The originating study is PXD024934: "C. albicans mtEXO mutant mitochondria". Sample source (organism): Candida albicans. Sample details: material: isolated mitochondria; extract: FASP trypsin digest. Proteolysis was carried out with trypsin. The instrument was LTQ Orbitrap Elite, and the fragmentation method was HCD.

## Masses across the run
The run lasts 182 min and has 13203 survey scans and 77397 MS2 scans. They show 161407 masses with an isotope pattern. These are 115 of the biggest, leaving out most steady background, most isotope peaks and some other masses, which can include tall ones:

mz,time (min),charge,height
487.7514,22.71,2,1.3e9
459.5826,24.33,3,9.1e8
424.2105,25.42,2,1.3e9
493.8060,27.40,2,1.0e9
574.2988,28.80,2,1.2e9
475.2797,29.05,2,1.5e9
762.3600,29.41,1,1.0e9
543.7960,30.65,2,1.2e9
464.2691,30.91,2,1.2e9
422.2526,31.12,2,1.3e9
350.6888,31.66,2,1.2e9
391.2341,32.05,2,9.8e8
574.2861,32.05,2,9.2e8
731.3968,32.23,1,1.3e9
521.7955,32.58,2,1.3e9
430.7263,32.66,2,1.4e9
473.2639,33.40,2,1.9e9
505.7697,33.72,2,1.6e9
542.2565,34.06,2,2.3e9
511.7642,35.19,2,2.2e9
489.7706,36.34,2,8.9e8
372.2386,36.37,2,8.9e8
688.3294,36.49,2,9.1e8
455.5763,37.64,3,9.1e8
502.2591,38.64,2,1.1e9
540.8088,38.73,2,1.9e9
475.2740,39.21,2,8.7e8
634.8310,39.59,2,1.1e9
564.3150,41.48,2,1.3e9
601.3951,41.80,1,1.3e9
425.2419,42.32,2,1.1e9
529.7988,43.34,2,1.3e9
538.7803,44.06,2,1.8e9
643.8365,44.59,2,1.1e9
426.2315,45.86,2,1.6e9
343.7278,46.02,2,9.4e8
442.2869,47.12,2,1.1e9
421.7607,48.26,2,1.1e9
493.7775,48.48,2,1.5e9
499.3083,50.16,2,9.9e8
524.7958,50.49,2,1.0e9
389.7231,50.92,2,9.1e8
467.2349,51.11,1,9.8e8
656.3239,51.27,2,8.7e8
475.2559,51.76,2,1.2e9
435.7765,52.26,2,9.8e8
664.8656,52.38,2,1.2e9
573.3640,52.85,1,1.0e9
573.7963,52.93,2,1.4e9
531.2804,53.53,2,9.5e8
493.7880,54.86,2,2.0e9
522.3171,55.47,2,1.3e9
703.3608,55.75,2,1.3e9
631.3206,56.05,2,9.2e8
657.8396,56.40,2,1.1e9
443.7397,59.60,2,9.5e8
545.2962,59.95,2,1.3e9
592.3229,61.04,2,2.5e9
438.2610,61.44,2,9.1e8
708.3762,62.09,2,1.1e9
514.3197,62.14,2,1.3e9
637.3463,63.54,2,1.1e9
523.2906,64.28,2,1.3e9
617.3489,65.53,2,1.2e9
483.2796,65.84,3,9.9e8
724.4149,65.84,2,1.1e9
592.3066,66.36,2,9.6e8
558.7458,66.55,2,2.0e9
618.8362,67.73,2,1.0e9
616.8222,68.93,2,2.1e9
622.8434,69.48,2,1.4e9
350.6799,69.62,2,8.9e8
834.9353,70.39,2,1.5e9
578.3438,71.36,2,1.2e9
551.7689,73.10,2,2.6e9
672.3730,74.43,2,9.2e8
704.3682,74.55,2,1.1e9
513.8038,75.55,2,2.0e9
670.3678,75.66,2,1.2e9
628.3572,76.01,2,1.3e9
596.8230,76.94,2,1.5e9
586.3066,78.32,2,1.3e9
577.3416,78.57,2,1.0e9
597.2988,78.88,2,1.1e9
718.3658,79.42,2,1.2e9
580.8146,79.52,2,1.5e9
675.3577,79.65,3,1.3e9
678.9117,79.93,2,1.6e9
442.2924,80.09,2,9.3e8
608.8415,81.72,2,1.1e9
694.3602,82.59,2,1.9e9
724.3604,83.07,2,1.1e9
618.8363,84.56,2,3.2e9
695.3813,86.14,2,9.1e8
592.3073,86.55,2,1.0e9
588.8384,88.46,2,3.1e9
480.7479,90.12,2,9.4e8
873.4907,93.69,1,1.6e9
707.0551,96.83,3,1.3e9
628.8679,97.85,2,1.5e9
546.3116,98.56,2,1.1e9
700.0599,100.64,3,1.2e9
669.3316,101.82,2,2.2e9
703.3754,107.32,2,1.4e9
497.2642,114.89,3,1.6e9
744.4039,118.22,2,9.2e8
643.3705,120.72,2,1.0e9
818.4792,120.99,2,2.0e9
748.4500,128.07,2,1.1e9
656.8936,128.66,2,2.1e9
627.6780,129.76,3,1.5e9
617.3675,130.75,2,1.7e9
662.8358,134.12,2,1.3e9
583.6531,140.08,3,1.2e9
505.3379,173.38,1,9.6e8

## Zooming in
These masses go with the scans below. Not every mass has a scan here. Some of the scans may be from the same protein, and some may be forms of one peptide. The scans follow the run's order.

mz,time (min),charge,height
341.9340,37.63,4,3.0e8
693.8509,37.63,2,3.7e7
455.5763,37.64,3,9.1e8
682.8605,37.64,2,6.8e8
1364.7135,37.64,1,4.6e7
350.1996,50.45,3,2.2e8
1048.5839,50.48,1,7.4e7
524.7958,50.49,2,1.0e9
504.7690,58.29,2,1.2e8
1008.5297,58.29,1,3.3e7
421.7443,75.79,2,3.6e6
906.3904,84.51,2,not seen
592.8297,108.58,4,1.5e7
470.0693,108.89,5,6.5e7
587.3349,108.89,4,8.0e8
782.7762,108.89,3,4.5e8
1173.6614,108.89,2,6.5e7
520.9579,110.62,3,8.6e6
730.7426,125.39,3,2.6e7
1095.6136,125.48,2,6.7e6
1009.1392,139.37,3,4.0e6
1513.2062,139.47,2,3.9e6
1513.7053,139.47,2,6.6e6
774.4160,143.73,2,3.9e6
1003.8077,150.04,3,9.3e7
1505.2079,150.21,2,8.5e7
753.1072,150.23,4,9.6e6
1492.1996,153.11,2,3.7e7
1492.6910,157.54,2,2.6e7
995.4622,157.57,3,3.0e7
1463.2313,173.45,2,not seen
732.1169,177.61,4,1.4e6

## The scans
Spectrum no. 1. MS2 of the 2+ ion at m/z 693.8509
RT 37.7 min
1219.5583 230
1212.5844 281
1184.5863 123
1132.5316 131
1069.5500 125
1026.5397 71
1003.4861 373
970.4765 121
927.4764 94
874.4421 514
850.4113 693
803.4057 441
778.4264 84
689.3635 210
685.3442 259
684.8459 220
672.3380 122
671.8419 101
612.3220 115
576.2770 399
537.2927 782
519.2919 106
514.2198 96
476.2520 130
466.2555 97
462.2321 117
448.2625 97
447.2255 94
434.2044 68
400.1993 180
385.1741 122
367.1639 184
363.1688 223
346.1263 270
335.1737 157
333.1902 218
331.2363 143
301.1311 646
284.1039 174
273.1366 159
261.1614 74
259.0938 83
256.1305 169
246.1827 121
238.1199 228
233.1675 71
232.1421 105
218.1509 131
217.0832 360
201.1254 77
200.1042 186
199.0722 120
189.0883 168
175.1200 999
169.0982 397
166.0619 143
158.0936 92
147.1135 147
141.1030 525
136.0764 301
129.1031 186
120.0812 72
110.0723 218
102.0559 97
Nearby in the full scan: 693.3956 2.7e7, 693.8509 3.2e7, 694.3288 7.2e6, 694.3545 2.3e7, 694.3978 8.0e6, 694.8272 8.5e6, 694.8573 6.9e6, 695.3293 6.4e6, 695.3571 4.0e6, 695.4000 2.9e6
Sequence: YHVTVIDAPGHR with a sodium ion in place of a proton (+21.982 Da) (unlocalised)
Reliability: very likely
Next best: none
From: Elongation factor 1-alpha 1 (TEF1, P0CY35)
What each peak is:
* 175.1200 = y1
* 537.2927 = y5
* 850.4113 = b7
* 301.1311 = b2
* 136.0764 = imm(Y)
* 1212.5844 = b11
* 685.3442 = precursor-NH3²⁺
* 684.8459 = precursor-H2O²⁺
* 110.0723 = imm(H)
* 400.1993 = b3
* 273.1366 = a2
* 1069.5500 = y10-NH3
* 1184.5863 = a11
* 970.4765 = y9-NH3
* 612.3220 = y11²⁺
* 466.2555 = y4
* 158.0936 = y1-NH3

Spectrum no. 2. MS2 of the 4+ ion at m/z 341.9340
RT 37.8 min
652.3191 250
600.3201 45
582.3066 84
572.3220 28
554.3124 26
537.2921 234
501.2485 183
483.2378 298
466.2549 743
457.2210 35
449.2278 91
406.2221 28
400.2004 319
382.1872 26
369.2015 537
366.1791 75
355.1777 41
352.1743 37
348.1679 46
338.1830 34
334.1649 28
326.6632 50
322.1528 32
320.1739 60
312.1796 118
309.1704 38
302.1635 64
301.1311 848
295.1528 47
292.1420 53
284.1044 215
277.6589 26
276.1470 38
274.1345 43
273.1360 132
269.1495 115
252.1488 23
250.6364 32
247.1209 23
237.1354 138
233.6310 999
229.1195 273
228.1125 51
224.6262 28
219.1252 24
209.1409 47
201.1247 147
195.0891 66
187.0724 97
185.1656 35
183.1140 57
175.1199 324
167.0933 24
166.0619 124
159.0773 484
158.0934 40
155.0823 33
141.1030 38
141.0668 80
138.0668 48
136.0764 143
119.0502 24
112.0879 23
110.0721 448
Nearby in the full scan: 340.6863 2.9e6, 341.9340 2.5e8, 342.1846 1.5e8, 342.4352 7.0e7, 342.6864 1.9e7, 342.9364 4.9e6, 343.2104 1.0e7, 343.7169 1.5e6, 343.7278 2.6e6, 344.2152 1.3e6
Compared with scan 1, the neutral mass is about 21.98 Da lighter. Shared peaks include scan 1's b2, b3, y1, y4 and y5.
Sequence: YHVTVIDAPGHR
Reliability: near certain
Next best: none
From: Elongation factor 1-alpha 1 (TEF1, P0CY35)
What each peak is:
* 233.6310 = y4²⁺
* 301.1311 = b2
* 466.2549 = y4
* 369.2015 = y3
* 159.0773 = int(DA-CO)
* 110.0721 = imm(H)
* 175.1199 = y1
* 400.2004 = b3
* 483.2378 = b4-H2O
* 229.1195 = int(ID)
* 652.3191 = y6
* 537.2921 = y5
* 501.2485 = b4
* 201.1247 = int(VT)
* 136.0764 = imm(Y)
* 237.1354 = int(HV)
* 273.1360 = a2
* 312.1796 = y2
* 269.1495 = y5²⁺
* 187.0724 = int(DA)
* 449.2278 = y4-NH3
* 582.3066 = b5-H2O
* 195.0891 = int(GH)
* 320.1739 = int(HVT-H2O)
* 183.1140 = int(VT-H2O)
* 292.1420 = int(PGH)
* 326.6632 = y6²⁺
* 209.1409 = int(HV-CO)
* 295.1528 = y2-NH3
* 600.3201 = b5
* 158.0934 = y1-NH3
* 352.1743 = y3-NH3
* 338.1830 = int(HVT)
* 155.0823 = int(PG)
* 572.3220 = a5
* 382.1872 = b3-H2O
* 167.0933 = int(GH-CO)
* 112.0879 = imm(R-NH3)

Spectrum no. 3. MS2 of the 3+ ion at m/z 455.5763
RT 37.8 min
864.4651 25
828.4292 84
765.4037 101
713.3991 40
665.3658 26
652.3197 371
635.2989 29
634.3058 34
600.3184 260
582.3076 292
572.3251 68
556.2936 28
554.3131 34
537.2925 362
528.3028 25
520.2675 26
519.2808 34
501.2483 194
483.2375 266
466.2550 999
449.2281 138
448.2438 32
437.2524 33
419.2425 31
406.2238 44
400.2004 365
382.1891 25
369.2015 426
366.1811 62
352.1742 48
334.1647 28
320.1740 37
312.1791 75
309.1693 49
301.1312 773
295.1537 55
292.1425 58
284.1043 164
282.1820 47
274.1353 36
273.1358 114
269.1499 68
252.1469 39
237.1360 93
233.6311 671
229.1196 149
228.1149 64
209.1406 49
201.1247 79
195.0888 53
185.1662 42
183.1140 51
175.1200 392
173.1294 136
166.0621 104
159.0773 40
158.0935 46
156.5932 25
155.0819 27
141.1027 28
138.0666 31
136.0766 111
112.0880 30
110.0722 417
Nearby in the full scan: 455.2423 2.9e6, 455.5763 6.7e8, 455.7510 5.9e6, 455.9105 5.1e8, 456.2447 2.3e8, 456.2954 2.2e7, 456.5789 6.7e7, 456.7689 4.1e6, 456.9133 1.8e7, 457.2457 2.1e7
The same neutral mass as scan 2, in a different charge state and at about the same time. The peaks in common include scan 2's y1, y2, y3, y4, y4²⁺, y5, y5²⁺ and y6.
Sequence: YHVTVIDAPGHR
Reliability: near certain
Next best: none
From: Elongation factor 1-alpha 1 (TEF1, P0CY35)
What each peak is:
* 466.2550 = y4
* 301.1312 = b2
* 233.6311 = y4²⁺
* 369.2015 = y3
* 110.0722 = imm(H)
* 175.1200 = y1
* 652.3197 = y6
* 400.2004 = b3
* 537.2925 = y5
* 582.3076 = b5-H2O
* 483.2375 = b4-H2O
* 600.3184 = b5
* 501.2483 = b4
* 229.1196 = int(ID)
* 449.2281 = y4-NH3
* 173.1294 = int(VT-CO)
* 273.1358 = a2
* 136.0766 = imm(Y)
* 765.4037 = y7
* 237.1360 = int(HV)
* 828.4292 = b7
* 201.1247 = int(VT)
* 312.1791 = y2
* 572.3251 = a5
* 269.1499 = y5²⁺
* 292.1425 = int(PGH)
* 295.1537 = y2-NH3
* 195.0888 = int(GH)
* 183.1140 = int(VT-H2O)
* 209.1406 = int(HV-CO)
* 352.1742 = y3-NH3
* 158.0935 = y1-NH3
* 713.3991 = b6
* 634.3058 = y6-H2O
* 437.2524 = int(HVTV)
* 448.2438 = y4-H2O
* 112.0880 = imm(R-NH3)
* 635.2989 = y6-NH3
* 155.0819 = int(PG)
* 520.2675 = y5-NH3
* 156.5932 = y2²⁺
* 864.4651 = y8
* 382.1891 = b3-H2O

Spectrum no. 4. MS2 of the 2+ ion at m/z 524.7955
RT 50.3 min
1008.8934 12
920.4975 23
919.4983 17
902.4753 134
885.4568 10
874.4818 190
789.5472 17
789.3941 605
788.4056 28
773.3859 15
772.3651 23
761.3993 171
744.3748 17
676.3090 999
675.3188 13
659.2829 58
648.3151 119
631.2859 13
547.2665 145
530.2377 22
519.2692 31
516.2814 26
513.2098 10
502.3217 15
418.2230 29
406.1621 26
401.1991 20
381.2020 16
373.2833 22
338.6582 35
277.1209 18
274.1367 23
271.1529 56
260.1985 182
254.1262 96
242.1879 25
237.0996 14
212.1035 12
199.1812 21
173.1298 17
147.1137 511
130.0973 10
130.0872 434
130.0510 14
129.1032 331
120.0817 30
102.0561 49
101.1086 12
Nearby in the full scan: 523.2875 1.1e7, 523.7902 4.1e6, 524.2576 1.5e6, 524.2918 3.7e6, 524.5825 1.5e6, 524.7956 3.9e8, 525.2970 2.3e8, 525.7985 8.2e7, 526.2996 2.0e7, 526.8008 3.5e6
Sequence: NRFEEIIK
Reliability: near certain
Next best: none
From: Elongation factor 1-alpha 1 (TEF1, P0CY35)
What each peak is:
* 676.3090 = b5
* 789.3941 = b6
* 147.1137 = y1
* 130.0872 = y1-NH3
* 129.1032 = y1-H2O
* 874.4818 = a7
* 260.1985 = y2
* 761.3993 = a6
* 547.2665 = b4
* 902.4753 = b7
* 648.3151 = a5
* 254.1262 = b2-NH3
* 659.2829 = b5-NH3
* 271.1529 = b2
* 102.0561 = imm(E)
* 338.6582 = b5²⁺
* 519.2692 = a4
* 120.0817 = imm(F)
* 418.2230 = b3
* 406.1621 = int(FEE)
* 516.2814 = precursor-NH3²⁺
* 242.1879 = y2-H2O
* 772.3651 = b6-NH3
* 274.1367 = b4²⁺
* 373.2833 = y3
* 530.2377 = b4-NH3
* 401.1991 = b3-NH3
* 277.1209 = int(FE)
* 502.3217 = y4
* 101.1086 = imm(K)
* 885.4568 = b7-NH3

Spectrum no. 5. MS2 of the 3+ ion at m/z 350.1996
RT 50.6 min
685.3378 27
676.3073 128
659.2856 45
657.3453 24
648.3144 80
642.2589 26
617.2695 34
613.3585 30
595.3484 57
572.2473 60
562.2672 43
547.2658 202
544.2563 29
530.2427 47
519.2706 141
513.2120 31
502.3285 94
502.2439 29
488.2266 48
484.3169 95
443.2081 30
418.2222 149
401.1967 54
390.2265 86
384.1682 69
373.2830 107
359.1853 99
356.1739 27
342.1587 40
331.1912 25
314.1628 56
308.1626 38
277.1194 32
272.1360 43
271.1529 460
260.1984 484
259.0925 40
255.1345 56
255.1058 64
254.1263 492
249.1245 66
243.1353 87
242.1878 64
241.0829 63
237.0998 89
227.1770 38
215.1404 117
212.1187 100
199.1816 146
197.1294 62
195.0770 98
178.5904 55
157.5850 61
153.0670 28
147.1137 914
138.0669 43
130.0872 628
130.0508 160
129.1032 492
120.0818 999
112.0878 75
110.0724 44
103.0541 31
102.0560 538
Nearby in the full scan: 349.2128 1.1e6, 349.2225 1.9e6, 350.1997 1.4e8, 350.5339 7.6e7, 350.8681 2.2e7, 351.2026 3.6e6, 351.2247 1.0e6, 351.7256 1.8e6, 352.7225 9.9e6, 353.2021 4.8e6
The same neutral mass as scan 4, at another charge and at about the same time. The peaks in common include scan 4's b2, b3, b4, b5, y1, y2, y3 and y4.
Sequence: NRFEEIIK
Reliability: near certain
Next best: none
From: Elongation factor 1-alpha 1 (TEF1, P0CY35)
What each peak is:
* 120.0818 = imm(F)
* 147.1137 = y1
* 130.0872 = y1-NH3
* 102.0560 = imm(E)
* 254.1263 = b2-NH3
* 129.1032 = y1-H2O
* 260.1984 = y2
* 271.1529 = b2
* 547.2658 = b4
* 418.2222 = b3
* 199.1816 = int(II-CO)
* 519.2706 = a4
* 676.3073 = b5
* 215.1404 = int(EI-CO)
* 373.2830 = y3
* 484.3169 = y4-H2O
* 502.3285 = y4
* 243.1353 = int(EI)
* 390.2265 = a3
* 648.3144 = a5
* 112.0878 = imm(R-NH3)
* 249.1245 = int(FE-CO)
* 242.1878 = y2-H2O
* 241.0829 = int(EE-H2O)
* 401.1967 = b3-NH3
* 530.2427 = b4-NH3
* 659.2856 = b5-NH3
* 562.2672 = int(RFEE)
* 259.0925 = int(EE)
* 227.1770 = int(II)
* 277.1194 = int(FE)
* 613.3585 = y5-H2O

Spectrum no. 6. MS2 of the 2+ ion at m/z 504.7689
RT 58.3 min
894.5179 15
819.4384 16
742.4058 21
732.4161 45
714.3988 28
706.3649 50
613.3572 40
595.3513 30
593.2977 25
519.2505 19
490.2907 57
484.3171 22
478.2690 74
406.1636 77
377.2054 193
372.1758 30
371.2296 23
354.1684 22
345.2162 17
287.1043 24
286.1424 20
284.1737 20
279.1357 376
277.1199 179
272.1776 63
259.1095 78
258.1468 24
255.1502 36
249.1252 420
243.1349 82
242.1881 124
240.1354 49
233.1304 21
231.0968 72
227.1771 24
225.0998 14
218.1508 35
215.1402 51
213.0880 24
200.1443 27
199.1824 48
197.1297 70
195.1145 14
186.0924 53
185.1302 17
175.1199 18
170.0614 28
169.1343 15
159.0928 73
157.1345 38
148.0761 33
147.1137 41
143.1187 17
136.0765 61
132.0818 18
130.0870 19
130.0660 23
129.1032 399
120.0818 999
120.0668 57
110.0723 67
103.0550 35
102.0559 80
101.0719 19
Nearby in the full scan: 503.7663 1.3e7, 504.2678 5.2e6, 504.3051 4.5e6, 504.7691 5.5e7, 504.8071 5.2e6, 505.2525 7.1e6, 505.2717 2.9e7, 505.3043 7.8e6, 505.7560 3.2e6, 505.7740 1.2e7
Sequence: FEEIIKET
Reliability: very likely
Next best: none
From: Elongation factor 1-alpha 1 (TEF1, P0CY35)
What each peak is:
* 120.0818 = imm(F)
* 249.1252 = a2
* 377.2054 = y3
* 277.1199 = b2
* 242.1881 = int(IK)
* 243.1349 = int(EI)
* 102.0559 = y1-H2O
* 259.1095 = b2-H2O
* 406.1636 = b3
* 231.0968 = y2-H2O
* 490.2907 = y4
* 120.0668 = y1
* 215.1402 = int(EI-CO)
* 240.1354 = int(KE-H2O)
* 199.1824 = int(II-CO)
* 732.4161 = y6
* 372.1758 = int(EEI)
* 227.1771 = int(II)
* 258.1468 = int(KE)
* 371.2296 = int(IKE)
* 484.3171 = int(EIIK)
* 354.1684 = int(EEI-H2O)
* 519.2505 = b4

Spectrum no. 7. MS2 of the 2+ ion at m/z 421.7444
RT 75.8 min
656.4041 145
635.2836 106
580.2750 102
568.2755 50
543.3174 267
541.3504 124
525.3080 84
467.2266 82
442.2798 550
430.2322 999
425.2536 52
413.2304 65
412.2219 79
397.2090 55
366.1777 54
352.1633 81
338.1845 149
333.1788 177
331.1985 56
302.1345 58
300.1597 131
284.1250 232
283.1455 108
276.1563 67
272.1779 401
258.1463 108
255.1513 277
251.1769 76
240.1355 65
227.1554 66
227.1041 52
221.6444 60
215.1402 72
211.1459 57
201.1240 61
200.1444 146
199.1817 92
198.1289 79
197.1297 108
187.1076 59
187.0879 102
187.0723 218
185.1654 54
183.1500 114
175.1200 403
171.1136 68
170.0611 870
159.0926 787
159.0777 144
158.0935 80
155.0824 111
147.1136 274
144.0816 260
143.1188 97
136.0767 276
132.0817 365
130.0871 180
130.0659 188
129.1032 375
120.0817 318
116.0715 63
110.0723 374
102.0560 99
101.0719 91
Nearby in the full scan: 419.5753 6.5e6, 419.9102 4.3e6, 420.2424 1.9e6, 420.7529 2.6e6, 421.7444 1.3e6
Sequence: WLLPGEK
Reliability: near certain
Next best: none
From: nitric oxide dioxygenase (YHB5, Q59MV6)
What each peak is:
* 430.2322 = y4
* 159.0926 = imm(W)
* 272.1779 = a2
* 129.1032 = y1-H2O
* 147.1136 = y1
* 543.3174 = y5
* 284.1250 = int(PGE)
* 130.0871 = y1-NH3
* 333.1788 = y3
* 656.4041 = y6
* 258.1463 = y2-H2O
* 102.0560 = imm(E)
* 525.3080 = y5-H2O
* 412.2219 = y4-H2O
* 276.1563 = y2
* 413.2304 = precursor-NH3²⁺
* 397.2090 = int(LPGE)

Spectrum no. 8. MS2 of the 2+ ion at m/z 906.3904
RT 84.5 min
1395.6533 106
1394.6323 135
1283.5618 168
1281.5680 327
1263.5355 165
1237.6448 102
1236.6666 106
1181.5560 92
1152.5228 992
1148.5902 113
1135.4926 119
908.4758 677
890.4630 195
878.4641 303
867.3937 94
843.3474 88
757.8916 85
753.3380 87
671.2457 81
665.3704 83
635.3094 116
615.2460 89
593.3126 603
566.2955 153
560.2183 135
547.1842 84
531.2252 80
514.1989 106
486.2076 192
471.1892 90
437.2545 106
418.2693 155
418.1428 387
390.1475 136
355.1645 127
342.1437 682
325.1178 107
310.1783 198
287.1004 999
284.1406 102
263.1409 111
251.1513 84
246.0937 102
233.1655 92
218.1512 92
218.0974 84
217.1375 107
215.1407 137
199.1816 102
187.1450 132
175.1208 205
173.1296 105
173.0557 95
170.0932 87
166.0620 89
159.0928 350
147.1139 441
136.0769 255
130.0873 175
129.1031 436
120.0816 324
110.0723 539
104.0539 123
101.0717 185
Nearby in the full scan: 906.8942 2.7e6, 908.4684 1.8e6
Sequence: GDNMIEPSTNC(cam)PWYK
Reliability: near certain
Next best: none
From: Elongation factor 1-alpha 1 (TEF1, P0CY35)
What each peak is:
* 287.1004 = b3
* 1152.5228 = y9
* 593.3126 = y4
* 147.1139 = y1
* 129.1031 = y1-H2O
* 418.1428 = b4
* 159.0928 = imm(W)
* 1281.5680 = y10
* 136.0769 = imm(Y)
* 310.1783 = y2
* 130.0873 = y1-NH3
* 390.1475 = a4
* 560.2183 = int(PSTNC(cam))
* 104.0539 = imm(M)
* 1135.4926 = y9-NH3
* 514.1989 = b5-NH3
* 284.1406 = int(PW)
* 246.0937 = int(NM)
* 173.0557 = b2
* 867.3937 = y6
* 753.3380 = y5
* 218.0974 = int(NM-CO)
* 531.2252 = b5

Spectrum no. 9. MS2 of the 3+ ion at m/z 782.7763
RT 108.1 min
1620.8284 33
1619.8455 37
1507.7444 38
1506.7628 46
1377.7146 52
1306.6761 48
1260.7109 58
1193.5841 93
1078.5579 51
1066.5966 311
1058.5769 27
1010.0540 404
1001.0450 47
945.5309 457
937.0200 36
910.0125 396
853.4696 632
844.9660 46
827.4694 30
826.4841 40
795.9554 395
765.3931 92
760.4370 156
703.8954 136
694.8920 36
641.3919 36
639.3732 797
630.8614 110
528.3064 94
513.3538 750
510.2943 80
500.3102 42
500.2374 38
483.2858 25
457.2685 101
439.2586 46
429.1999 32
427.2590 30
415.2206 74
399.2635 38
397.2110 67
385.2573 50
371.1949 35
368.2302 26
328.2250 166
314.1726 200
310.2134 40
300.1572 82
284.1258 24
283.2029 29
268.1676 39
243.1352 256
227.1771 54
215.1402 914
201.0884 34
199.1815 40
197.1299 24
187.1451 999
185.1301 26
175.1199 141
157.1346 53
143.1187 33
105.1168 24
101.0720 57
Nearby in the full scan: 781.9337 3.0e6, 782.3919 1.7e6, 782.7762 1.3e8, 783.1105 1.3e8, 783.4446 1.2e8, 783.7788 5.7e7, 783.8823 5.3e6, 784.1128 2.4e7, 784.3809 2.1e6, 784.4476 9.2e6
Sequence: TLLEAIDAIEPPTRPTDKPLR
Reliability: near certain
Next best: none
From: Elongation factor 1-alpha 1 (TEF1, P0CY35)
What each peak is:
* 187.1451 = a2
* 215.1402 = b2
* 639.3732 = y11²⁺
* 513.3538 = y4
* 853.4696 = y15²⁺
* 945.5309 = y17²⁺
* 1010.0540 = y18²⁺
* 910.0125 = y16²⁺
* 795.9554 = y14²⁺
* 1066.5966 = y19²⁺
* 243.1352 = int(LE)
* 314.1726 = int(LEA)
* 328.2250 = b3
* 760.4370 = y13²⁺
* 175.1199 = y1
* 703.8954 = y12²⁺
* 630.8614 = y11-NH3²⁺
* 457.2685 = b4
* 528.3064 = b5
* 300.1572 = int(AID)
* 510.2943 = b5-H2O
* 1260.7109 = y11-NH3
* 227.1771 = int(LL)
* 157.1346 = int(AI-CO)
* 385.2573 = y3
* 1001.0450 = y18-H2O²⁺
* 439.2586 = b4-H2O
* 500.3102 = a5
* 826.4841 = y7
* 199.1815 = int(LL-CO)
* 310.2134 = b3-H2O
* 641.3919 = b6
* 694.8920 = y12-H2O²⁺
* 937.0200 = y17-NH3²⁺
* 371.1949 = int(AIDA)
* 201.0884 = int(EA)
* 429.1999 = int(EAID)
* 427.2590 = int(LLEA)
* 368.2302 = y3-NH3
* 185.1301 = int(AI)
* 483.2858 = y8-NH3²⁺
* 197.1299 = b2-H2O

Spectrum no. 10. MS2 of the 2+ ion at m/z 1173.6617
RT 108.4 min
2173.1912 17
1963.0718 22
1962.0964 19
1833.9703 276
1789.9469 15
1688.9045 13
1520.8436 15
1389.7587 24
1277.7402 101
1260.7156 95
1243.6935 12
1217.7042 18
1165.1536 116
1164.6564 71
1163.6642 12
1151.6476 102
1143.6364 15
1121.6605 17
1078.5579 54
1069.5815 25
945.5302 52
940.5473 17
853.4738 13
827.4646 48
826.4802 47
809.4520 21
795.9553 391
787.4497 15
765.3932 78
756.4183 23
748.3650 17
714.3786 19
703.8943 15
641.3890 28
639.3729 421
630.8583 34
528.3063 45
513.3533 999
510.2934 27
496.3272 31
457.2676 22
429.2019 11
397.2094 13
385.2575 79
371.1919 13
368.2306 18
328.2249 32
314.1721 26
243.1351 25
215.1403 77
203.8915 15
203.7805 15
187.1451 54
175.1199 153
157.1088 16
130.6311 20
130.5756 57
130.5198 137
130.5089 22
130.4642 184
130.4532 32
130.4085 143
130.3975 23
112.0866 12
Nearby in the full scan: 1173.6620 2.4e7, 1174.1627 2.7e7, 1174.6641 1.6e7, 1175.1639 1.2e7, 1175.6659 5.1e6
The same neutral mass as scan 9, at another charge and at about the same time. Shared peaks include that scan's y3, y4, y7, y11²⁺, y12²⁺, y14²⁺, y15²⁺ and y17²⁺.
Sequence: TLLEAIDAIEPPTRPTDKPLR
Reliability: near certain
Next best: none
From: Elongation factor 1-alpha 1 (TEF1, P0CY35)
What each peak is:
* 513.3533 = y4
* 639.3729 = y11²⁺
* 795.9553 = y14²⁺
* 1833.9703 = b17
* 175.1199 = y1
* 1165.1536 = precursor-NH3²⁺
* 1277.7402 = y11
* 1260.7156 = y11-NH3
* 385.2575 = y3
* 215.1403 = b2
* 1164.6564 = precursor-H2O²⁺
* 187.1451 = a2
* 945.5302 = y17²⁺
* 826.4802 = y7
* 528.3063 = b5
* 630.8583 = y11-NH3²⁺
* 328.2249 = b3
* 496.3272 = y4-NH3
* 641.3890 = b6
* 510.2934 = b5-H2O
* 314.1721 = int(LEA)
* 243.1351 = int(LE)
* 1069.5815 = b10
* 1389.7587 = y12-NH3
* 756.4183 = b7
* 457.2676 = b4
* 809.4520 = b15²⁺
* 368.2306 = y3-NH3
* 940.5473 = b9
* 157.1088 = y1-H2O
* 787.4497 = y14-NH3²⁺
* 703.8943 = y12²⁺
* 1520.8436 = b14
* 853.4738 = y15²⁺
* 1688.9045 = y15-NH3
* 371.1919 = int(AIDA)
* 1163.6642 = y10-NH3
* 112.0866 = imm(R-NH3)
* 429.2019 = int(EAID)

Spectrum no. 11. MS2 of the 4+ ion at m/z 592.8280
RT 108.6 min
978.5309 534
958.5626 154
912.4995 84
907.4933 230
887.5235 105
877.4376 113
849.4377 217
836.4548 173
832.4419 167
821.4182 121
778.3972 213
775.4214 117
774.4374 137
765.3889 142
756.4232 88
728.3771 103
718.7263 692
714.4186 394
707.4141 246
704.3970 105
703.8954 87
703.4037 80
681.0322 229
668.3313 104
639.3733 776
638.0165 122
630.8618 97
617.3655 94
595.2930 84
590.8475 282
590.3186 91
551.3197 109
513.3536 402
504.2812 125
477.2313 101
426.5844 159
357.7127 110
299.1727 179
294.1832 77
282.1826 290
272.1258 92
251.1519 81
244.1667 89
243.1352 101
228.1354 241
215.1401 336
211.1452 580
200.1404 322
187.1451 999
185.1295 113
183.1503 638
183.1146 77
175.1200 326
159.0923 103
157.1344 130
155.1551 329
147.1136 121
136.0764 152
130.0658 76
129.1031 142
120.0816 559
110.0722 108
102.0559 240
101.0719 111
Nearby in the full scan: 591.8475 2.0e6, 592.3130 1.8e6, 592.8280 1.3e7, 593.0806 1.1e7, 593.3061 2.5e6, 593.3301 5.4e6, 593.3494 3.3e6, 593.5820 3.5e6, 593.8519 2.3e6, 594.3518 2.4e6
Against scan 10, the neutral mass is about 21.97 Da heavier. The peaks in common include scan 10's b2, y1, y4, y11²⁺ and y12²⁺. Shifted by that mass: scan 10's b7 to 778.3972.
Sequence: TLLEAIDAIEPPTRPTDKPLR and a sodium ion in place of a proton (+21.982 Da), position not fixed by the fragments
Reliability: very likely
Next best: none
From: Elongation factor 1-alpha 1 (TEF1, P0CY35)
What each peak is:
* 187.1451 = a2
* 639.3733 = y11²⁺
* 718.7263 = y19³⁺
* 513.3536 = y4
* 215.1401 = b2
* 175.1200 = y1
* 590.8475 = y10²⁺
* 102.0559 = imm(E)
* 681.0322 = y18³⁺
* 849.4377 = b8
* 778.3972 = b7
* 426.5844 = y11³⁺
* 704.3970 = y12²⁺ isotope
* 630.8618 = y11-NH3²⁺
* 756.4232 = y20³⁺
* 703.8954 = y12²⁺

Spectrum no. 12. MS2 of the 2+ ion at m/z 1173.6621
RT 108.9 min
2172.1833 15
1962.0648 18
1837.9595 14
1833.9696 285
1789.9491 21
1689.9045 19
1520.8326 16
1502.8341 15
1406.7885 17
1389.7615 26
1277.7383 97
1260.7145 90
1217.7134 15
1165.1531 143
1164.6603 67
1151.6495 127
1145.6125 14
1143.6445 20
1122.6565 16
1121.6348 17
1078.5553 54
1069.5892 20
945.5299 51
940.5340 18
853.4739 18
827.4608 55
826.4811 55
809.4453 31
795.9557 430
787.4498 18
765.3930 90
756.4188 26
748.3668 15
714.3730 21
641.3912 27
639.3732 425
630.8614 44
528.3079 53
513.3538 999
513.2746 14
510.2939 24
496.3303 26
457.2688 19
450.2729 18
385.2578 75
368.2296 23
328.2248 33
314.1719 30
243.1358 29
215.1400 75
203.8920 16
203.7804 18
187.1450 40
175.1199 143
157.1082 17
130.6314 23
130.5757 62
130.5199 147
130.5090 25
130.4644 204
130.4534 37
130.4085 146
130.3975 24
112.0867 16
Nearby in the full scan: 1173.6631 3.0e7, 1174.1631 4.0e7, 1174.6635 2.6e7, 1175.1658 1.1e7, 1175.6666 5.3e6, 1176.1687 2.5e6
The same precursor as scan 10. Shared peaks include scan 10's y3, y4, y7, y11, y11²⁺, y14²⁺, y15²⁺ and y17²⁺.
Sequence: TLLEAIDAIEPPTRPTDKPLR
Reliability: near certain
Next best: none
From: Elongation factor 1-alpha 1 (TEF1, P0CY35)
What each peak is:
* 513.3538 = y4
* 795.9557 = y14²⁺
* 639.3732 = y11²⁺
* 1833.9696 = b17
* 175.1199 = y1
* 1165.1531 = precursor-NH3²⁺
* 1277.7383 = y11
* 1260.7145 = y11-NH3
* 385.2578 = y3
* 215.1400 = b2
* 1164.6603 = precursor-H2O²⁺
* 827.4608 = b8
* 826.4811 = y7
* 528.3079 = b5
* 945.5299 = y17²⁺
* 630.8614 = y11-NH3²⁺
* 187.1450 = a2
* 328.2248 = b3
* 809.4453 = b15²⁺
* 314.1719 = int(LEA)
* 243.1358 = int(LE)
* 641.3912 = b6
* 496.3303 = y4-NH3
* 1389.7615 = y12-NH3
* 756.4188 = b7
* 510.2939 = b5-H2O
* 368.2296 = y3-NH3
* 1069.5892 = b10
* 457.2688 = b4
* 1962.0648 = b18
* 853.4739 = y15²⁺
* 940.5340 = b9
* 787.4498 = y14-NH3²⁺
* 1406.7885 = y12
* 157.1082 = y1-H2O
* 1520.8326 = b14
* 112.0867 = imm(R-NH3)
* 1502.8341 = b14-H2O
* 2172.1833 = b20

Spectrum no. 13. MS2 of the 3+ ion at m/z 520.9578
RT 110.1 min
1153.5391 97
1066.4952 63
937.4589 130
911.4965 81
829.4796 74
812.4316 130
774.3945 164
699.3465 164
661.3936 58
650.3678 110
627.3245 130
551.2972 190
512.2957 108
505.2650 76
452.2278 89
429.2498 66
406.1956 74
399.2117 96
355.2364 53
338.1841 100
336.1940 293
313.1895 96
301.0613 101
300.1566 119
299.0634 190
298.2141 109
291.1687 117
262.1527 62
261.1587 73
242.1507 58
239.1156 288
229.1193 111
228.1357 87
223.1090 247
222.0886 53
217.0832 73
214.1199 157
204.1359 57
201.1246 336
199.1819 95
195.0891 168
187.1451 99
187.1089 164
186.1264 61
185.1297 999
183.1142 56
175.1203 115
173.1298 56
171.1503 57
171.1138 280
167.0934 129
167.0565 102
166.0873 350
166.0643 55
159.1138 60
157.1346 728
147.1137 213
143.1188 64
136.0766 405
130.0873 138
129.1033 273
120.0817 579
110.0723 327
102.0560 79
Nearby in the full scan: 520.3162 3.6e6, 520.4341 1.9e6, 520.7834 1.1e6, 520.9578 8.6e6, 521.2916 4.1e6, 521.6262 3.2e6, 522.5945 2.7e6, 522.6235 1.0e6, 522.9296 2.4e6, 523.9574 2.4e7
Sequence: THVNVVVIGHVDSGK
Reliability: near certain
Next best: none
From: Elongation factor 1-alpha 1 (TEF1, P0CY35)
What each peak is:
* 110.0723 = imm(H)
* 239.1156 = b2
* 129.1033 = y1-H2O
* 147.1137 = y1
* 551.2972 = b5
* 195.0891 = y4-NH3²⁺
* 187.1089 = y2-NH3
* 699.3465 = y7
* 130.0873 = y1-NH3
* 812.4316 = y8
* 291.1687 = y3
* 650.3678 = b6
* 298.2141 = int(VVV)
* 338.1841 = b3
* 313.1895 = int(VNV)
* 452.2278 = b4
* 911.4965 = y9
* 505.2650 = y5
* 406.1956 = y4
* 186.1264 = y2-H2O
* 204.1359 = y2

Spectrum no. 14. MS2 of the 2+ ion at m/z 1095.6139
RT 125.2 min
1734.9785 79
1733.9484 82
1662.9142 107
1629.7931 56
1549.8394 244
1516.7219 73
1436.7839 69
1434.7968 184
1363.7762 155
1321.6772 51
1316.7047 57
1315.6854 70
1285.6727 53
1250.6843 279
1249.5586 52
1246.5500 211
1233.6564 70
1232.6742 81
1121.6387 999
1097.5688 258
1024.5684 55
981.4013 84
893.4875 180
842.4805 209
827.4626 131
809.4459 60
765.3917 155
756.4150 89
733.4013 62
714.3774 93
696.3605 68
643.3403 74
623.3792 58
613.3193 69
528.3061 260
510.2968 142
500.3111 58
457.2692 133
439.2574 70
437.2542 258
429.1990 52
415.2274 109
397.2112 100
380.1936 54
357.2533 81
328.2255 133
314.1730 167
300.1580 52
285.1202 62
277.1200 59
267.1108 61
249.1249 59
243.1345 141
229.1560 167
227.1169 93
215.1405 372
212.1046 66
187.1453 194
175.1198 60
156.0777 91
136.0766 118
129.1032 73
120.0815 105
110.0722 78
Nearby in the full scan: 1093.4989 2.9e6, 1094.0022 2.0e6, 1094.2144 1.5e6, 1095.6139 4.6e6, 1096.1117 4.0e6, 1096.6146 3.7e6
Compared with scan 9, the neutral mass is about 156.09 Da lighter. Shared peaks include that scan's b2, b3, b4 and b5. Moved by the same mass: that scan's y3 to 229.1560 (y2 here), y4 to 357.2533 (y3 here).
Sequence: TLLEAIDAIEPPTRPTDKPL
Reliability: near certain
Next best: none
From: Elongation factor 1-alpha 1 (TEF1, P0CY35)
What each peak is:
* 1121.6387 = y10
* 215.1405 = b2
* 1250.6843 = y11
* 528.3061 = b5
* 1549.8394 = y14
* 187.1453 = a2
* 1434.7968 = y13
* 314.1730 = int(LEA)
* 229.1560 = y2
* 1363.7762 = y12
* 510.2968 = b5-H2O
* 243.1345 = int(LE)
* 457.2692 = b4
* 328.2255 = b3
* 827.4626 = b8
* 1662.9142 = y15
* 756.4150 = b7
* 1733.9484 = y16
* 357.2533 = y3
* 1232.6742 = y11-H2O
* 1233.6564 = y11-NH3
* 439.2574 = b4-H2O
* 809.4459 = b15²⁺
* 623.3792 = b6-H2O
* 500.3111 = a5
* 1024.5684 = y9
* 429.1990 = int(EAID)
* 300.1580 = int(AID)

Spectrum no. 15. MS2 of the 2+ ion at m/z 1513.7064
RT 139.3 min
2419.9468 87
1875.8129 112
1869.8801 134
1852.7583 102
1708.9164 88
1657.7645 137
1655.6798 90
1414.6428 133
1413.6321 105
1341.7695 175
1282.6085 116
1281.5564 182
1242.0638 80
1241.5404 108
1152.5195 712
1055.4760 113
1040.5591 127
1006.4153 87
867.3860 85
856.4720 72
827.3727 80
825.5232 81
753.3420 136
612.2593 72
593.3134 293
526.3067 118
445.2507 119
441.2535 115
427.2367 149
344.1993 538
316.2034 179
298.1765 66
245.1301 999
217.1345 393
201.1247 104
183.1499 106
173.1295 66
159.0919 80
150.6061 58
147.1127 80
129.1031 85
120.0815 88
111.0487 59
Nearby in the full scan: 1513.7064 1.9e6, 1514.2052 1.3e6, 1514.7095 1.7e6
Sequence: TVPFVPISGWNGDNM(ox)IEPSTNC(cam)PWYK at M+1
Reliability: likely
Next best: TVPFVPISGWN(deam)GDNM(ox)IEPSTNC(cam)PWYK (long shot)
From: Elongation factor 1-alpha 1 (TEF1, P0CY35)
What each peak is, taking the likeliest candidate:
* 1152.5195 = y9
* 344.1993 = int(VPF)
* 593.3134 = y4
* 1281.5564 = y10
* 427.2367 = b4-H2O
* 753.3420 = y5
* 445.2507 = b4
* 526.3067 = b5-H2O
* 441.2535 = int(PFVP)
* 1055.4760 = y8
* 1241.5404 = y21²⁺
* 201.1247 = b2
* 120.0815 = imm(F)
* 129.1031 = y1-H2O
* 867.3860 = y6
* 147.1127 = y1
* 159.0919 = imm(W)
* 298.1765 = b3
* 173.1295 = a2

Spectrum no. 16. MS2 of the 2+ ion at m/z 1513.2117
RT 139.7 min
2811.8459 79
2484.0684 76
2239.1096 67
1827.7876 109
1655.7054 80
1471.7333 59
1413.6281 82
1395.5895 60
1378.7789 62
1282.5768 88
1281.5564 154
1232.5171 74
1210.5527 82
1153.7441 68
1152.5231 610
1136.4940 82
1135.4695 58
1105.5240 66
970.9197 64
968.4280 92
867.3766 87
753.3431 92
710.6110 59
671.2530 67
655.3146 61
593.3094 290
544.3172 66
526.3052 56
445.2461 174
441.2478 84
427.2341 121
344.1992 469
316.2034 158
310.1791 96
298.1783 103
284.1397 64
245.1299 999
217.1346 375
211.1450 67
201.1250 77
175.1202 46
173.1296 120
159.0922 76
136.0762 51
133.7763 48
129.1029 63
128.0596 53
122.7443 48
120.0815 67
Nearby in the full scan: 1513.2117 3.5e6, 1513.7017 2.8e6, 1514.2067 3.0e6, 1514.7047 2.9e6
Compared with scan 8, this peptide measures about 1213.64 Da heavier. Recurring here: scan 8's y2, y4, y5, y6, y9 and y10.
Sequence: TVPFVPISGWNGDNM(ox)IEPSTNC(cam)PWYK
Reliability: near certain
Next best: none
From: Elongation factor 1-alpha 1 (TEF1, P0CY35)
What each peak is:
* 245.1299 = int(PF)
* 1152.5231 = y9
* 344.1992 = int(VPF)
* 217.1346 = int(PF-CO)
* 593.3094 = y4
* 445.2461 = b4
* 1281.5564 = y10
* 427.2341 = b4-H2O
* 173.1296 = a2
* 1827.7876 = y15
* 298.1783 = b3
* 310.1791 = y2
* 753.3431 = y5
* 968.4280 = y7
* 1282.5768 = y22-NH3²⁺
* 867.3766 = y6
* 1136.4940 = y19²⁺
* 1655.7054 = y13
* 201.1250 = b2
* 159.0922 = imm(W)
* 1232.5171 = y21-H2O²⁺
* 211.1450 = int(PI)
* 120.0815 = imm(F)
* 544.3172 = b5
* 284.1397 = int(PW)
* 129.1029 = y1-H2O
* 1135.4695 = y9-NH3
* 526.3052 = b5-H2O
* 136.0762 = imm(Y)

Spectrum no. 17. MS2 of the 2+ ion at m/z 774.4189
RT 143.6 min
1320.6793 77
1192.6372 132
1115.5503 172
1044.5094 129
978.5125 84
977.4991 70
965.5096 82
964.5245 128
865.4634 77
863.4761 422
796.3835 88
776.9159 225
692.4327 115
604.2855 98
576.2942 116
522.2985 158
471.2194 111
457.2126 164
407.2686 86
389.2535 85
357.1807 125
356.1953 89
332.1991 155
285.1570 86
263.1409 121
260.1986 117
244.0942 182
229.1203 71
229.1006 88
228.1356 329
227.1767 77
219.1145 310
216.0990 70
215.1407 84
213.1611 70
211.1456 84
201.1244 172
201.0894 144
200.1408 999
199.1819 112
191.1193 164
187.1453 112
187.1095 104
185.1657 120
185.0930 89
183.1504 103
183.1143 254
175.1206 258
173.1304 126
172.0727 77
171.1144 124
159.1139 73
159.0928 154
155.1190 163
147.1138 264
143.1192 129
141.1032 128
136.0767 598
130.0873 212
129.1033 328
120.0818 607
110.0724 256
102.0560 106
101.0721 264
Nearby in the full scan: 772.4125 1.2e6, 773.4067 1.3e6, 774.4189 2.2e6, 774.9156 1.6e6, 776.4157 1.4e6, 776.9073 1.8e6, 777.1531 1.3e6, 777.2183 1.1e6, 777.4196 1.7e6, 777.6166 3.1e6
Sequence: NIQDLTPMIDFIK
Reliability: very likely
Next best: none
From: nitric oxide dioxygenase (YHB5, Q59MV6)
What each peak is:
* 200.1408 = a2
* 120.0818 = imm(F)
* 863.4761 = y7
* 228.1356 = b2
* 129.1033 = y1-H2O
* 147.1138 = y1
* 101.0721 = imm(Q)
* 130.0873 = y1-NH3
* 457.2126 = int(PMID)
* 522.2985 = y4
* 1192.6372 = y10
* 964.5245 = y8
* 357.1807 = int(IQD)
* 260.1986 = y2
* 471.2194 = b4
* 604.2855 = int(PMIDF)
* 356.1953 = b3
* 407.2686 = y3

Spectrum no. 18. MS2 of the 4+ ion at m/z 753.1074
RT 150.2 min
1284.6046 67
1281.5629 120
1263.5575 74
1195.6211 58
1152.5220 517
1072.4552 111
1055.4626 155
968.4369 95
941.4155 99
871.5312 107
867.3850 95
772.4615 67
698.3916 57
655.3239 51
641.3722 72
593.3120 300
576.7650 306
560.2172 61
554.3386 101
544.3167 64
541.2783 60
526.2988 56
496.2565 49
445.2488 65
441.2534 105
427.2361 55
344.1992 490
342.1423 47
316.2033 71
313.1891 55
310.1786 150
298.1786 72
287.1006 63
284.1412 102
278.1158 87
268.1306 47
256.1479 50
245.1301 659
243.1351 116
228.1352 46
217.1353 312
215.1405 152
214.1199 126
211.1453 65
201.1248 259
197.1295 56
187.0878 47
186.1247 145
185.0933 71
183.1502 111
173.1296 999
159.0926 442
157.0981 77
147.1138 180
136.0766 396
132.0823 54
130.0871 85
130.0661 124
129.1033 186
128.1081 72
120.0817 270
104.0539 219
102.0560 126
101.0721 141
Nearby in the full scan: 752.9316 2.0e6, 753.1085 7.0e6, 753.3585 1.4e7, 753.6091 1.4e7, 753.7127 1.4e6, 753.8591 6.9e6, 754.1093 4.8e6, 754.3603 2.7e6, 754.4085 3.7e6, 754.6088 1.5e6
Relative to scan 16, the neutral mass is about 16.01 Da lighter. The peaks in common include that scan's b4, b5, y2, y4, y6, y7, y9 and y10.
Sequence: TVPFVPISGWNGDNMIEPSTNC(cam)PWYK
Reliability: near certain
Next best: none
From: Elongation factor 1-alpha 1 (TEF1, P0CY35)
What each peak is:
* 173.1296 = a2
* 245.1301 = int(PF)
* 1152.5220 = y9
* 344.1992 = int(VPF)
* 159.0926 = imm(W)
* 136.0766 = imm(Y)
* 217.1353 = int(PF-CO)
* 576.7650 = y9²⁺
* 593.3120 = y4
* 120.0817 = imm(F)
* 201.1248 = b2
* 104.0539 = imm(M)
* 129.1033 = y1-H2O
* 147.1138 = y1
* 1055.4626 = y8
* 215.1405 = int(IE-CO)
* 310.1786 = y2
* 102.0560 = imm(E)
* 1281.5629 = y10
* 243.1351 = int(IE)
* 183.1502 = int(PI-CO)
* 441.2534 = int(PFVP)
* 284.1412 = int(PW)
* 554.3386 = int(PFVPI)
* 968.4369 = y7
* 867.3850 = y6
* 130.0871 = y1-NH3
* 157.0981 = int(PS-CO)
* 1263.5575 = y10-H2O
* 641.3722 = b6
* 298.1786 = b3
* 185.0933 = int(PS)
* 445.2488 = b4
* 211.1453 = int(PI)
* 544.3167 = b5
* 287.1006 = int(NGD)
* 560.2172 = int(PSTNC(cam))
* 541.2783 = int(PISGW)
* 197.1295 = int(VP)
* 427.2361 = b4-H2O
* 655.3239 = int(PISGWN)
* 256.1479 = int(PW-CO)
* 496.2565 = y3

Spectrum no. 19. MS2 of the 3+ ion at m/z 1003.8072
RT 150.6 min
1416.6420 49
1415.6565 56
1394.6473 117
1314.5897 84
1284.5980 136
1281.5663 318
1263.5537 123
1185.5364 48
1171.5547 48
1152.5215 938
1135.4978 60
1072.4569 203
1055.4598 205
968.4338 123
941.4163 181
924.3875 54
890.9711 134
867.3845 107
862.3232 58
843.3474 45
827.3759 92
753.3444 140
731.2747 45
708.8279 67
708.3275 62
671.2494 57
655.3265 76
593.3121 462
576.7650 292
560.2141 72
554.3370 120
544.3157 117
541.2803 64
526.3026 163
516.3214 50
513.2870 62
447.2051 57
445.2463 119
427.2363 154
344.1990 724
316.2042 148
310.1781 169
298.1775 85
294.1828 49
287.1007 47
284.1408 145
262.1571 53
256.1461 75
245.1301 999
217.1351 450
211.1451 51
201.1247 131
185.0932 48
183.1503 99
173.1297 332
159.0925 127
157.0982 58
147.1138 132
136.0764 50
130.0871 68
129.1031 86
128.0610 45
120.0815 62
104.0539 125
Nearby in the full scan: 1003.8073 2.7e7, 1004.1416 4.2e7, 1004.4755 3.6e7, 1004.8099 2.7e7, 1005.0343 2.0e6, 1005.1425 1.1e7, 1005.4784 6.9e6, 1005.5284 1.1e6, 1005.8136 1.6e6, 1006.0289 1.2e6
The same neutral mass as scan 18, at another charge and at about the same time. Shared peaks include scan 18's y2, y4, y6, y7, y8, y9, y9²⁺ and y10.
Sequence: TVPFVPISGWNGDNMIEPSTNC(cam)PWYK
Reliability: near certain
Next best: none
From: Elongation factor 1-alpha 1 (TEF1, P0CY35)
What each peak is:
* 245.1301 = int(PF)
* 1152.5215 = y9
* 344.1990 = int(VPF)
* 593.3121 = y4
* 217.1351 = int(PF-CO)
* 173.1297 = a2
* 1281.5663 = y10
* 576.7650 = y9²⁺
* 1055.4598 = y8
* 310.1781 = y2
* 526.3026 = b5-H2O
* 427.2363 = b4-H2O
* 284.1408 = int(PW)
* 753.3444 = y5
* 147.1138 = y1
* 201.1247 = b2
* 159.0925 = imm(W)
* 104.0539 = imm(M)
* 1263.5537 = y10-H2O
* 968.4338 = y7
* 554.3370 = int(PFVPI)
* 445.2463 = b4
* 544.3157 = b5
* 1394.6473 = y11
* 867.3845 = y6
* 183.1503 = int(PI-CO)
* 129.1031 = y1-H2O
* 298.1775 = b3
* 655.3265 = int(PISGWN)
* 256.1461 = int(PW-CO)
* 560.2141 = int(PSTNC(cam))
* 130.0871 = y1-NH3
* 541.2803 = int(PISGW)
* 120.0815 = imm(F)
* 1135.4978 = y9-NH3
* 157.0982 = int(PS-CO)
* 447.2051 = int(PWY)
* 211.1451 = int(PI)
* 136.0764 = imm(Y)
* 516.3214 = a5
* 185.0932 = int(PS)
* 287.1007 = int(NGD)

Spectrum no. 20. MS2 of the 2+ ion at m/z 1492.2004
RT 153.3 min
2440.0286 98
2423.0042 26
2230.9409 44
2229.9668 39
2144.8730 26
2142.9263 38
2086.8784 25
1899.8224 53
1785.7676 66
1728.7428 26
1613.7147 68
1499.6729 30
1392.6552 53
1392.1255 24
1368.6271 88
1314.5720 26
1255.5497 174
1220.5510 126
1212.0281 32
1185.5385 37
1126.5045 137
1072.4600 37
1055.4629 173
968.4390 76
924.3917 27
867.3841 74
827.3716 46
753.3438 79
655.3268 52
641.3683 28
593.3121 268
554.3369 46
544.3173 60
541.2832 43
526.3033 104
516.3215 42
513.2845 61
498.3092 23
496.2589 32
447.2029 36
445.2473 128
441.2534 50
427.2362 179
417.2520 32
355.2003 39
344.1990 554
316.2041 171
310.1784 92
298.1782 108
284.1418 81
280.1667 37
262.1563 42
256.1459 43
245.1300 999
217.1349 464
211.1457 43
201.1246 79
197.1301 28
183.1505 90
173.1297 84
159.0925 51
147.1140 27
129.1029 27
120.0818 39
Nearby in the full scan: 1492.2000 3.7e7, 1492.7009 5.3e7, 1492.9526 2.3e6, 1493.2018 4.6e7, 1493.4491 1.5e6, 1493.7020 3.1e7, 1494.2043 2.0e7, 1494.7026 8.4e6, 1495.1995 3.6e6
Sequence: TVPFVPISGWNGDNMIEASTNC(cam)PWYK
Reliability: near certain
Next best: none
From: a variant or close relative of Elongation factor 1-alpha 1 (TEF1, P0CY35)
What each peak is:
* 245.1300 = int(PF)
* 344.1990 = int(VPF)
* 217.1349 = int(PF-CO)
* 593.3121 = y4
* 427.2362 = b4-H2O
* 1255.5497 = y10
* 1055.4629 = y8
* 1126.5045 = y9
* 445.2473 = b4
* 1220.5510 = y21²⁺
* 298.1782 = b3
* 526.3033 = b5-H2O
* 310.1784 = y2
* 183.1505 = int(PI-CO)
* 1368.6271 = y11
* 173.1297 = a2
* 284.1418 = int(PW)
* 753.3438 = y5
* 201.1246 = b2
* 968.4390 = y7
* 867.3841 = y6
* 1613.7147 = y13
* 1785.7676 = y15
* 544.3173 = b5
* 1899.8224 = y16
* 655.3268 = int(PISGWN)
* 159.0925 = imm(W)
* 441.2534 = int(PFVP)
* 554.3369 = int(PFVPI)
* 541.2832 = int(PISGW)
* 256.1459 = int(PW-CO)
* 211.1457 = int(PI)
* 516.3215 = a5
* 355.2003 = int(PISG)
* 120.0818 = imm(F)
* 2229.9668 = y19
* 2142.9263 = y18
* 280.1667 = b3-H2O
* 447.2029 = int(PWY)
* 1212.0281 = y21-NH3²⁺
* 496.2589 = y3
* 417.2520 = a4
* 1499.6729 = y12
* 197.1301 = int(VP)
* 641.3683 = b6
* 147.1140 = y1
* 129.1029 = y1-H2O
* 1728.7428 = y14
* 1392.1255 = y24²⁺

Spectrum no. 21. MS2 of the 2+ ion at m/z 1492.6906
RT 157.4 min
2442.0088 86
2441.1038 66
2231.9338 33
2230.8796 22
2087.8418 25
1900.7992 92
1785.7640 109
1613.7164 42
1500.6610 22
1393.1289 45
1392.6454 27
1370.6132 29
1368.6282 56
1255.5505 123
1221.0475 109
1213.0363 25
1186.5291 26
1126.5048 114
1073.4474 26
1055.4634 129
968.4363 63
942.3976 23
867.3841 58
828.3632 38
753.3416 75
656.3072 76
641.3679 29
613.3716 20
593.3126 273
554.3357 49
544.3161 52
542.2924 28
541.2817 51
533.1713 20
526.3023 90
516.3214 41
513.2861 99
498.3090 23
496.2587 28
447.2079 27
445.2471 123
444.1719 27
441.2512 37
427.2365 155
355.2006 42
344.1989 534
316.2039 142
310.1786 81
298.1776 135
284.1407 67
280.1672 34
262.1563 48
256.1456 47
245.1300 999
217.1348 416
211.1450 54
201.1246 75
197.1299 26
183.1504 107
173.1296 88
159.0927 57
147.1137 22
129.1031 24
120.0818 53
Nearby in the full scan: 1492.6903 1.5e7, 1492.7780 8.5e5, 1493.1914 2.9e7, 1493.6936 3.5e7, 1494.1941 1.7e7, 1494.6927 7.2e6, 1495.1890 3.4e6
Against scan 20, this peptide measures about 0.98 Da heavier. Shared peaks include that scan's y6, y7, y8, y9, y10, y11, y13 and y15. Moved by the same mass, divided by the ion's charge: scan 20's y16 to 1900.7992, y21²⁺ to 1221.0475, y24²⁺ to 1392.6454.
Sequence: TVPFVPISGWN(deam)GDNMIEASTNC(cam)PWYK
Reliability: near certain
Next best: none
From: a variant or close relative of Elongation factor 1-alpha 1 (TEF1, P0CY35)
What each peak is:
* 245.1300 = int(PF)
* 344.1989 = int(VPF)
* 217.1348 = int(PF-CO)
* 593.3126 = y4
* 427.2365 = b4-H2O
* 298.1776 = b3
* 1055.4634 = y8
* 445.2471 = b4
* 1255.5505 = y10
* 1126.5048 = y9
* 1785.7640 = y15
* 1221.0475 = y21²⁺
* 183.1504 = int(PI-CO)
* 1900.7992 = y16
* 526.3023 = b5-H2O
* 173.1296 = a2
* 310.1786 = y2
* 656.3072 = int(PISGWN(deam))
* 753.3416 = y5
* 201.1246 = b2
* 284.1407 = int(PW)
* 968.4363 = y7
* 867.3841 = y6
* 159.0927 = imm(W)
* 1368.6282 = y11
* 211.1450 = int(PI)
* 120.0818 = imm(F)
* 544.3161 = b5
* 541.2817 = int(PISGW)
* 554.3357 = int(PFVPI)
* 256.1456 = int(PW-CO)
* 1613.7164 = y13
* 355.2006 = int(PISG)
* 516.3214 = a5
* 441.2512 = int(PFVP)
* 280.1672 = b3-H2O
* 641.3679 = b6
* 496.2587 = y3
* 1392.6454 = y24²⁺
* 444.1719 = int(C(cam)PW)
* 447.2079 = int(PWY)
* 197.1299 = int(VP)
* 129.1031 = y1-H2O
* 942.3976 = y16-NH3²⁺
* 147.1137 = y1
* 613.3716 = a6

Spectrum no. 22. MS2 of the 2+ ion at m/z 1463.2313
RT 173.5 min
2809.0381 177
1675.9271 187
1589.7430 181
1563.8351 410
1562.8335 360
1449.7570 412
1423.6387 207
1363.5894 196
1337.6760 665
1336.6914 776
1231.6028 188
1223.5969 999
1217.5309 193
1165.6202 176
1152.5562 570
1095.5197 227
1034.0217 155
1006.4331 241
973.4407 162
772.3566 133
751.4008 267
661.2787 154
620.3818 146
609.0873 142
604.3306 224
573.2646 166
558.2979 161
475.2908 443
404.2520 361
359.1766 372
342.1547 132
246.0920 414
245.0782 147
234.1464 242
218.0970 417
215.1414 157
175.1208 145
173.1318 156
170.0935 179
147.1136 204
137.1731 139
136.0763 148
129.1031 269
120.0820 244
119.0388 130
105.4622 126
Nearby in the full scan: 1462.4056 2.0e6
Sequence: NMITGTSQADC(cam)AILIIAGGTGEFEAGISK
Reliability: near certain
Next best: none
From: Elongation factor 1-alpha 1 (TEF1, P0CY35)
What each peak is:
* 1223.5969 = y13
* 1336.6914 = y14
* 1152.5562 = y12
* 475.2908 = y5
* 218.0970 = a2
* 246.0920 = b2
* 1449.7570 = y15
* 1563.8351 = y16 isotope
* 359.1766 = b3
* 404.2520 = y4
* 1562.8335 = y16
* 129.1031 = y1-H2O
* 751.4008 = y7
* 120.0820 = imm(F)
* 234.1464 = y2
* 1095.5197 = y11
* 604.3306 = y6
* 147.1136 = y1
* 1363.5894 = b13
* 1675.9271 = y17
* 215.1414 = int(IT)
* 342.1547 = b3-NH3

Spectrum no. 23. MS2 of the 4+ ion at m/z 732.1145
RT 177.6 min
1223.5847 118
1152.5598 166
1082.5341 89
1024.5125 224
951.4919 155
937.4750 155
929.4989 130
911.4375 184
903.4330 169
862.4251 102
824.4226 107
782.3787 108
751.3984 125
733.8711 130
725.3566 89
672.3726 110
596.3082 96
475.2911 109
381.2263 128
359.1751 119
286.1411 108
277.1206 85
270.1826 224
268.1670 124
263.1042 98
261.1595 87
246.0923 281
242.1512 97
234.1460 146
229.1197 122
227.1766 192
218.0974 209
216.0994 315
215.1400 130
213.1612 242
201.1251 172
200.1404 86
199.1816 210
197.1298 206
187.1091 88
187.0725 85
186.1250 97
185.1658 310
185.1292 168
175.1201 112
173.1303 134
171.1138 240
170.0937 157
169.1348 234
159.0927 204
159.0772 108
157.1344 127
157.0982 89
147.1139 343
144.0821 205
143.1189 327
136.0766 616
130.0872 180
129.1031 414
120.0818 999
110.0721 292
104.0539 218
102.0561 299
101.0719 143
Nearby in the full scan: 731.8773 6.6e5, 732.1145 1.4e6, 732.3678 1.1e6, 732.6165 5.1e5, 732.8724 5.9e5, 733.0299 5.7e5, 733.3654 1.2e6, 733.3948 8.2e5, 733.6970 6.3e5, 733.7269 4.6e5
The same neutral mass as scan 22, in a different charge state, but 4 min later. Shared peaks include scan 22's b2, b3, y1, y2, y5, y7, y12 and y13.
Sequence: NMITGTSQADC(cam)AILIIAGGTGEFEAGISK
Reliability: very likely
Next best: none
From: Elongation factor 1-alpha 1 (TEF1, P0CY35)
What each peak is:
* 120.0818 = imm(F)
* 129.1031 = y1-H2O
* 147.1139 = y1
* 216.0994 = int(GGT)
* 102.0561 = imm(E)
* 246.0923 = b2
* 104.0539 = imm(M)
* 218.0974 = a2
* 130.0872 = y1-NH3
* 1152.5598 = y12
* 937.4750 = y9
* 234.1460 = y2
* 101.0719 = imm(Q)
* 751.3984 = y7
* 359.1751 = b3
* 1223.5847 = y13
* 475.2911 = y5
* 862.4251 = y8-H2O
* 242.1512 = int(IAG)

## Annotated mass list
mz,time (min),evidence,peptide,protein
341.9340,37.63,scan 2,YHVTVIDAPGHR,TEF1
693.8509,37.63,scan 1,YHVTVIDAPGHR with a sodium ion in place of a proton (+21.982 Da); the site is not settled,TEF1
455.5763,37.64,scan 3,YHVTVIDAPGHR,TEF1
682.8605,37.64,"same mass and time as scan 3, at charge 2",YHVTVIDAPGHR,TEF1
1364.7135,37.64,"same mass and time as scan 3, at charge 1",YHVTVIDAPGHR,TEF1
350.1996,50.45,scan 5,NRFEEIIK,TEF1
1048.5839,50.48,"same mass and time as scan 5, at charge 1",NRFEEIIK,TEF1
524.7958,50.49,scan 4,NRFEEIIK,TEF1
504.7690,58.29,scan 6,FEEIIKET,TEF1
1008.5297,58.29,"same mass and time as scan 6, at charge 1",FEEIIKET,TEF1
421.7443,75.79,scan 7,WLLPGEK,YHB5
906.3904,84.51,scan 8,GDNMIEPSTNC(cam)PWYK,TEF1
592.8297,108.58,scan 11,"TLLEAIDAIEPPTRPTDKPLR plus a sodium ion in place of a proton (+21.982 Da), site not determined",TEF1
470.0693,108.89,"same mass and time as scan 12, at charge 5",TLLEAIDAIEPPTRPTDKPLR,TEF1
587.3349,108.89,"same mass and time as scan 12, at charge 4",TLLEAIDAIEPPTRPTDKPLR,TEF1
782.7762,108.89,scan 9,TLLEAIDAIEPPTRPTDKPLR,TEF1
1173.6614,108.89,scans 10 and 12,TLLEAIDAIEPPTRPTDKPLR,TEF1
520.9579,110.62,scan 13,THVNVVVIGHVDSGK,TEF1
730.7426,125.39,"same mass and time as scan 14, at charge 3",TLLEAIDAIEPPTRPTDKPL,TEF1
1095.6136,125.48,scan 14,TLLEAIDAIEPPTRPTDKPL,TEF1
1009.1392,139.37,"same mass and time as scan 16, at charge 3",TVPFVPISGWNGDNM(ox)IEPSTNC(cam)PWYK,TEF1
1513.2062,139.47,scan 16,TVPFVPISGWNGDNM(ox)IEPSTNC(cam)PWYK,TEF1
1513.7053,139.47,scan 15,TVPFVPISGWNGDNM(ox)IEPSTNC(cam)PWYK at M+1 (uncertain),TEF1
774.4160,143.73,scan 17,NIQDLTPMIDFIK,YHB5
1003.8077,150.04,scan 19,TVPFVPISGWNGDNMIEPSTNC(cam)PWYK,TEF1
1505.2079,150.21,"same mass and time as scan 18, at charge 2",TVPFVPISGWNGDNMIEPSTNC(cam)PWYK,TEF1
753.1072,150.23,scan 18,TVPFVPISGWNGDNMIEPSTNC(cam)PWYK,TEF1
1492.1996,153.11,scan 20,TVPFVPISGWNGDNMIEASTNC(cam)PWYK,a variant or close relative of TEF1
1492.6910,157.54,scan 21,TVPFVPISGWN(deam)GDNMIEASTNC(cam)PWYK,a variant or close relative of TEF1
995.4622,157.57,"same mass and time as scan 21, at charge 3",TVPFVPISGWN(deam)GDNMIEASTNC(cam)PWYK,a variant or close relative of TEF1
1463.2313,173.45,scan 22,NMITGTSQADC(cam)AILIIAGGTGEFEAGISK,TEF1
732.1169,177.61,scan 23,NMITGTSQADC(cam)AILIIAGGTGEFEAGISK,TEF1

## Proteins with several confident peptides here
- Scans 1, 2, 3, 4, 5, 6, 8, 9, 10, 11, 12, 13, 14, 15, 16, 18, 19, 20, 21, 22 and 23: 10 peptides of Elongation factor 1-alpha 1 (TEF1, P0CY35) or of its close relatives.
- Scans 7 and 17: 2 peptides of nitric oxide dioxygenase (YHB5, Q59MV6). These scans cover residues 83-95 and 207-213 of its 400 residues.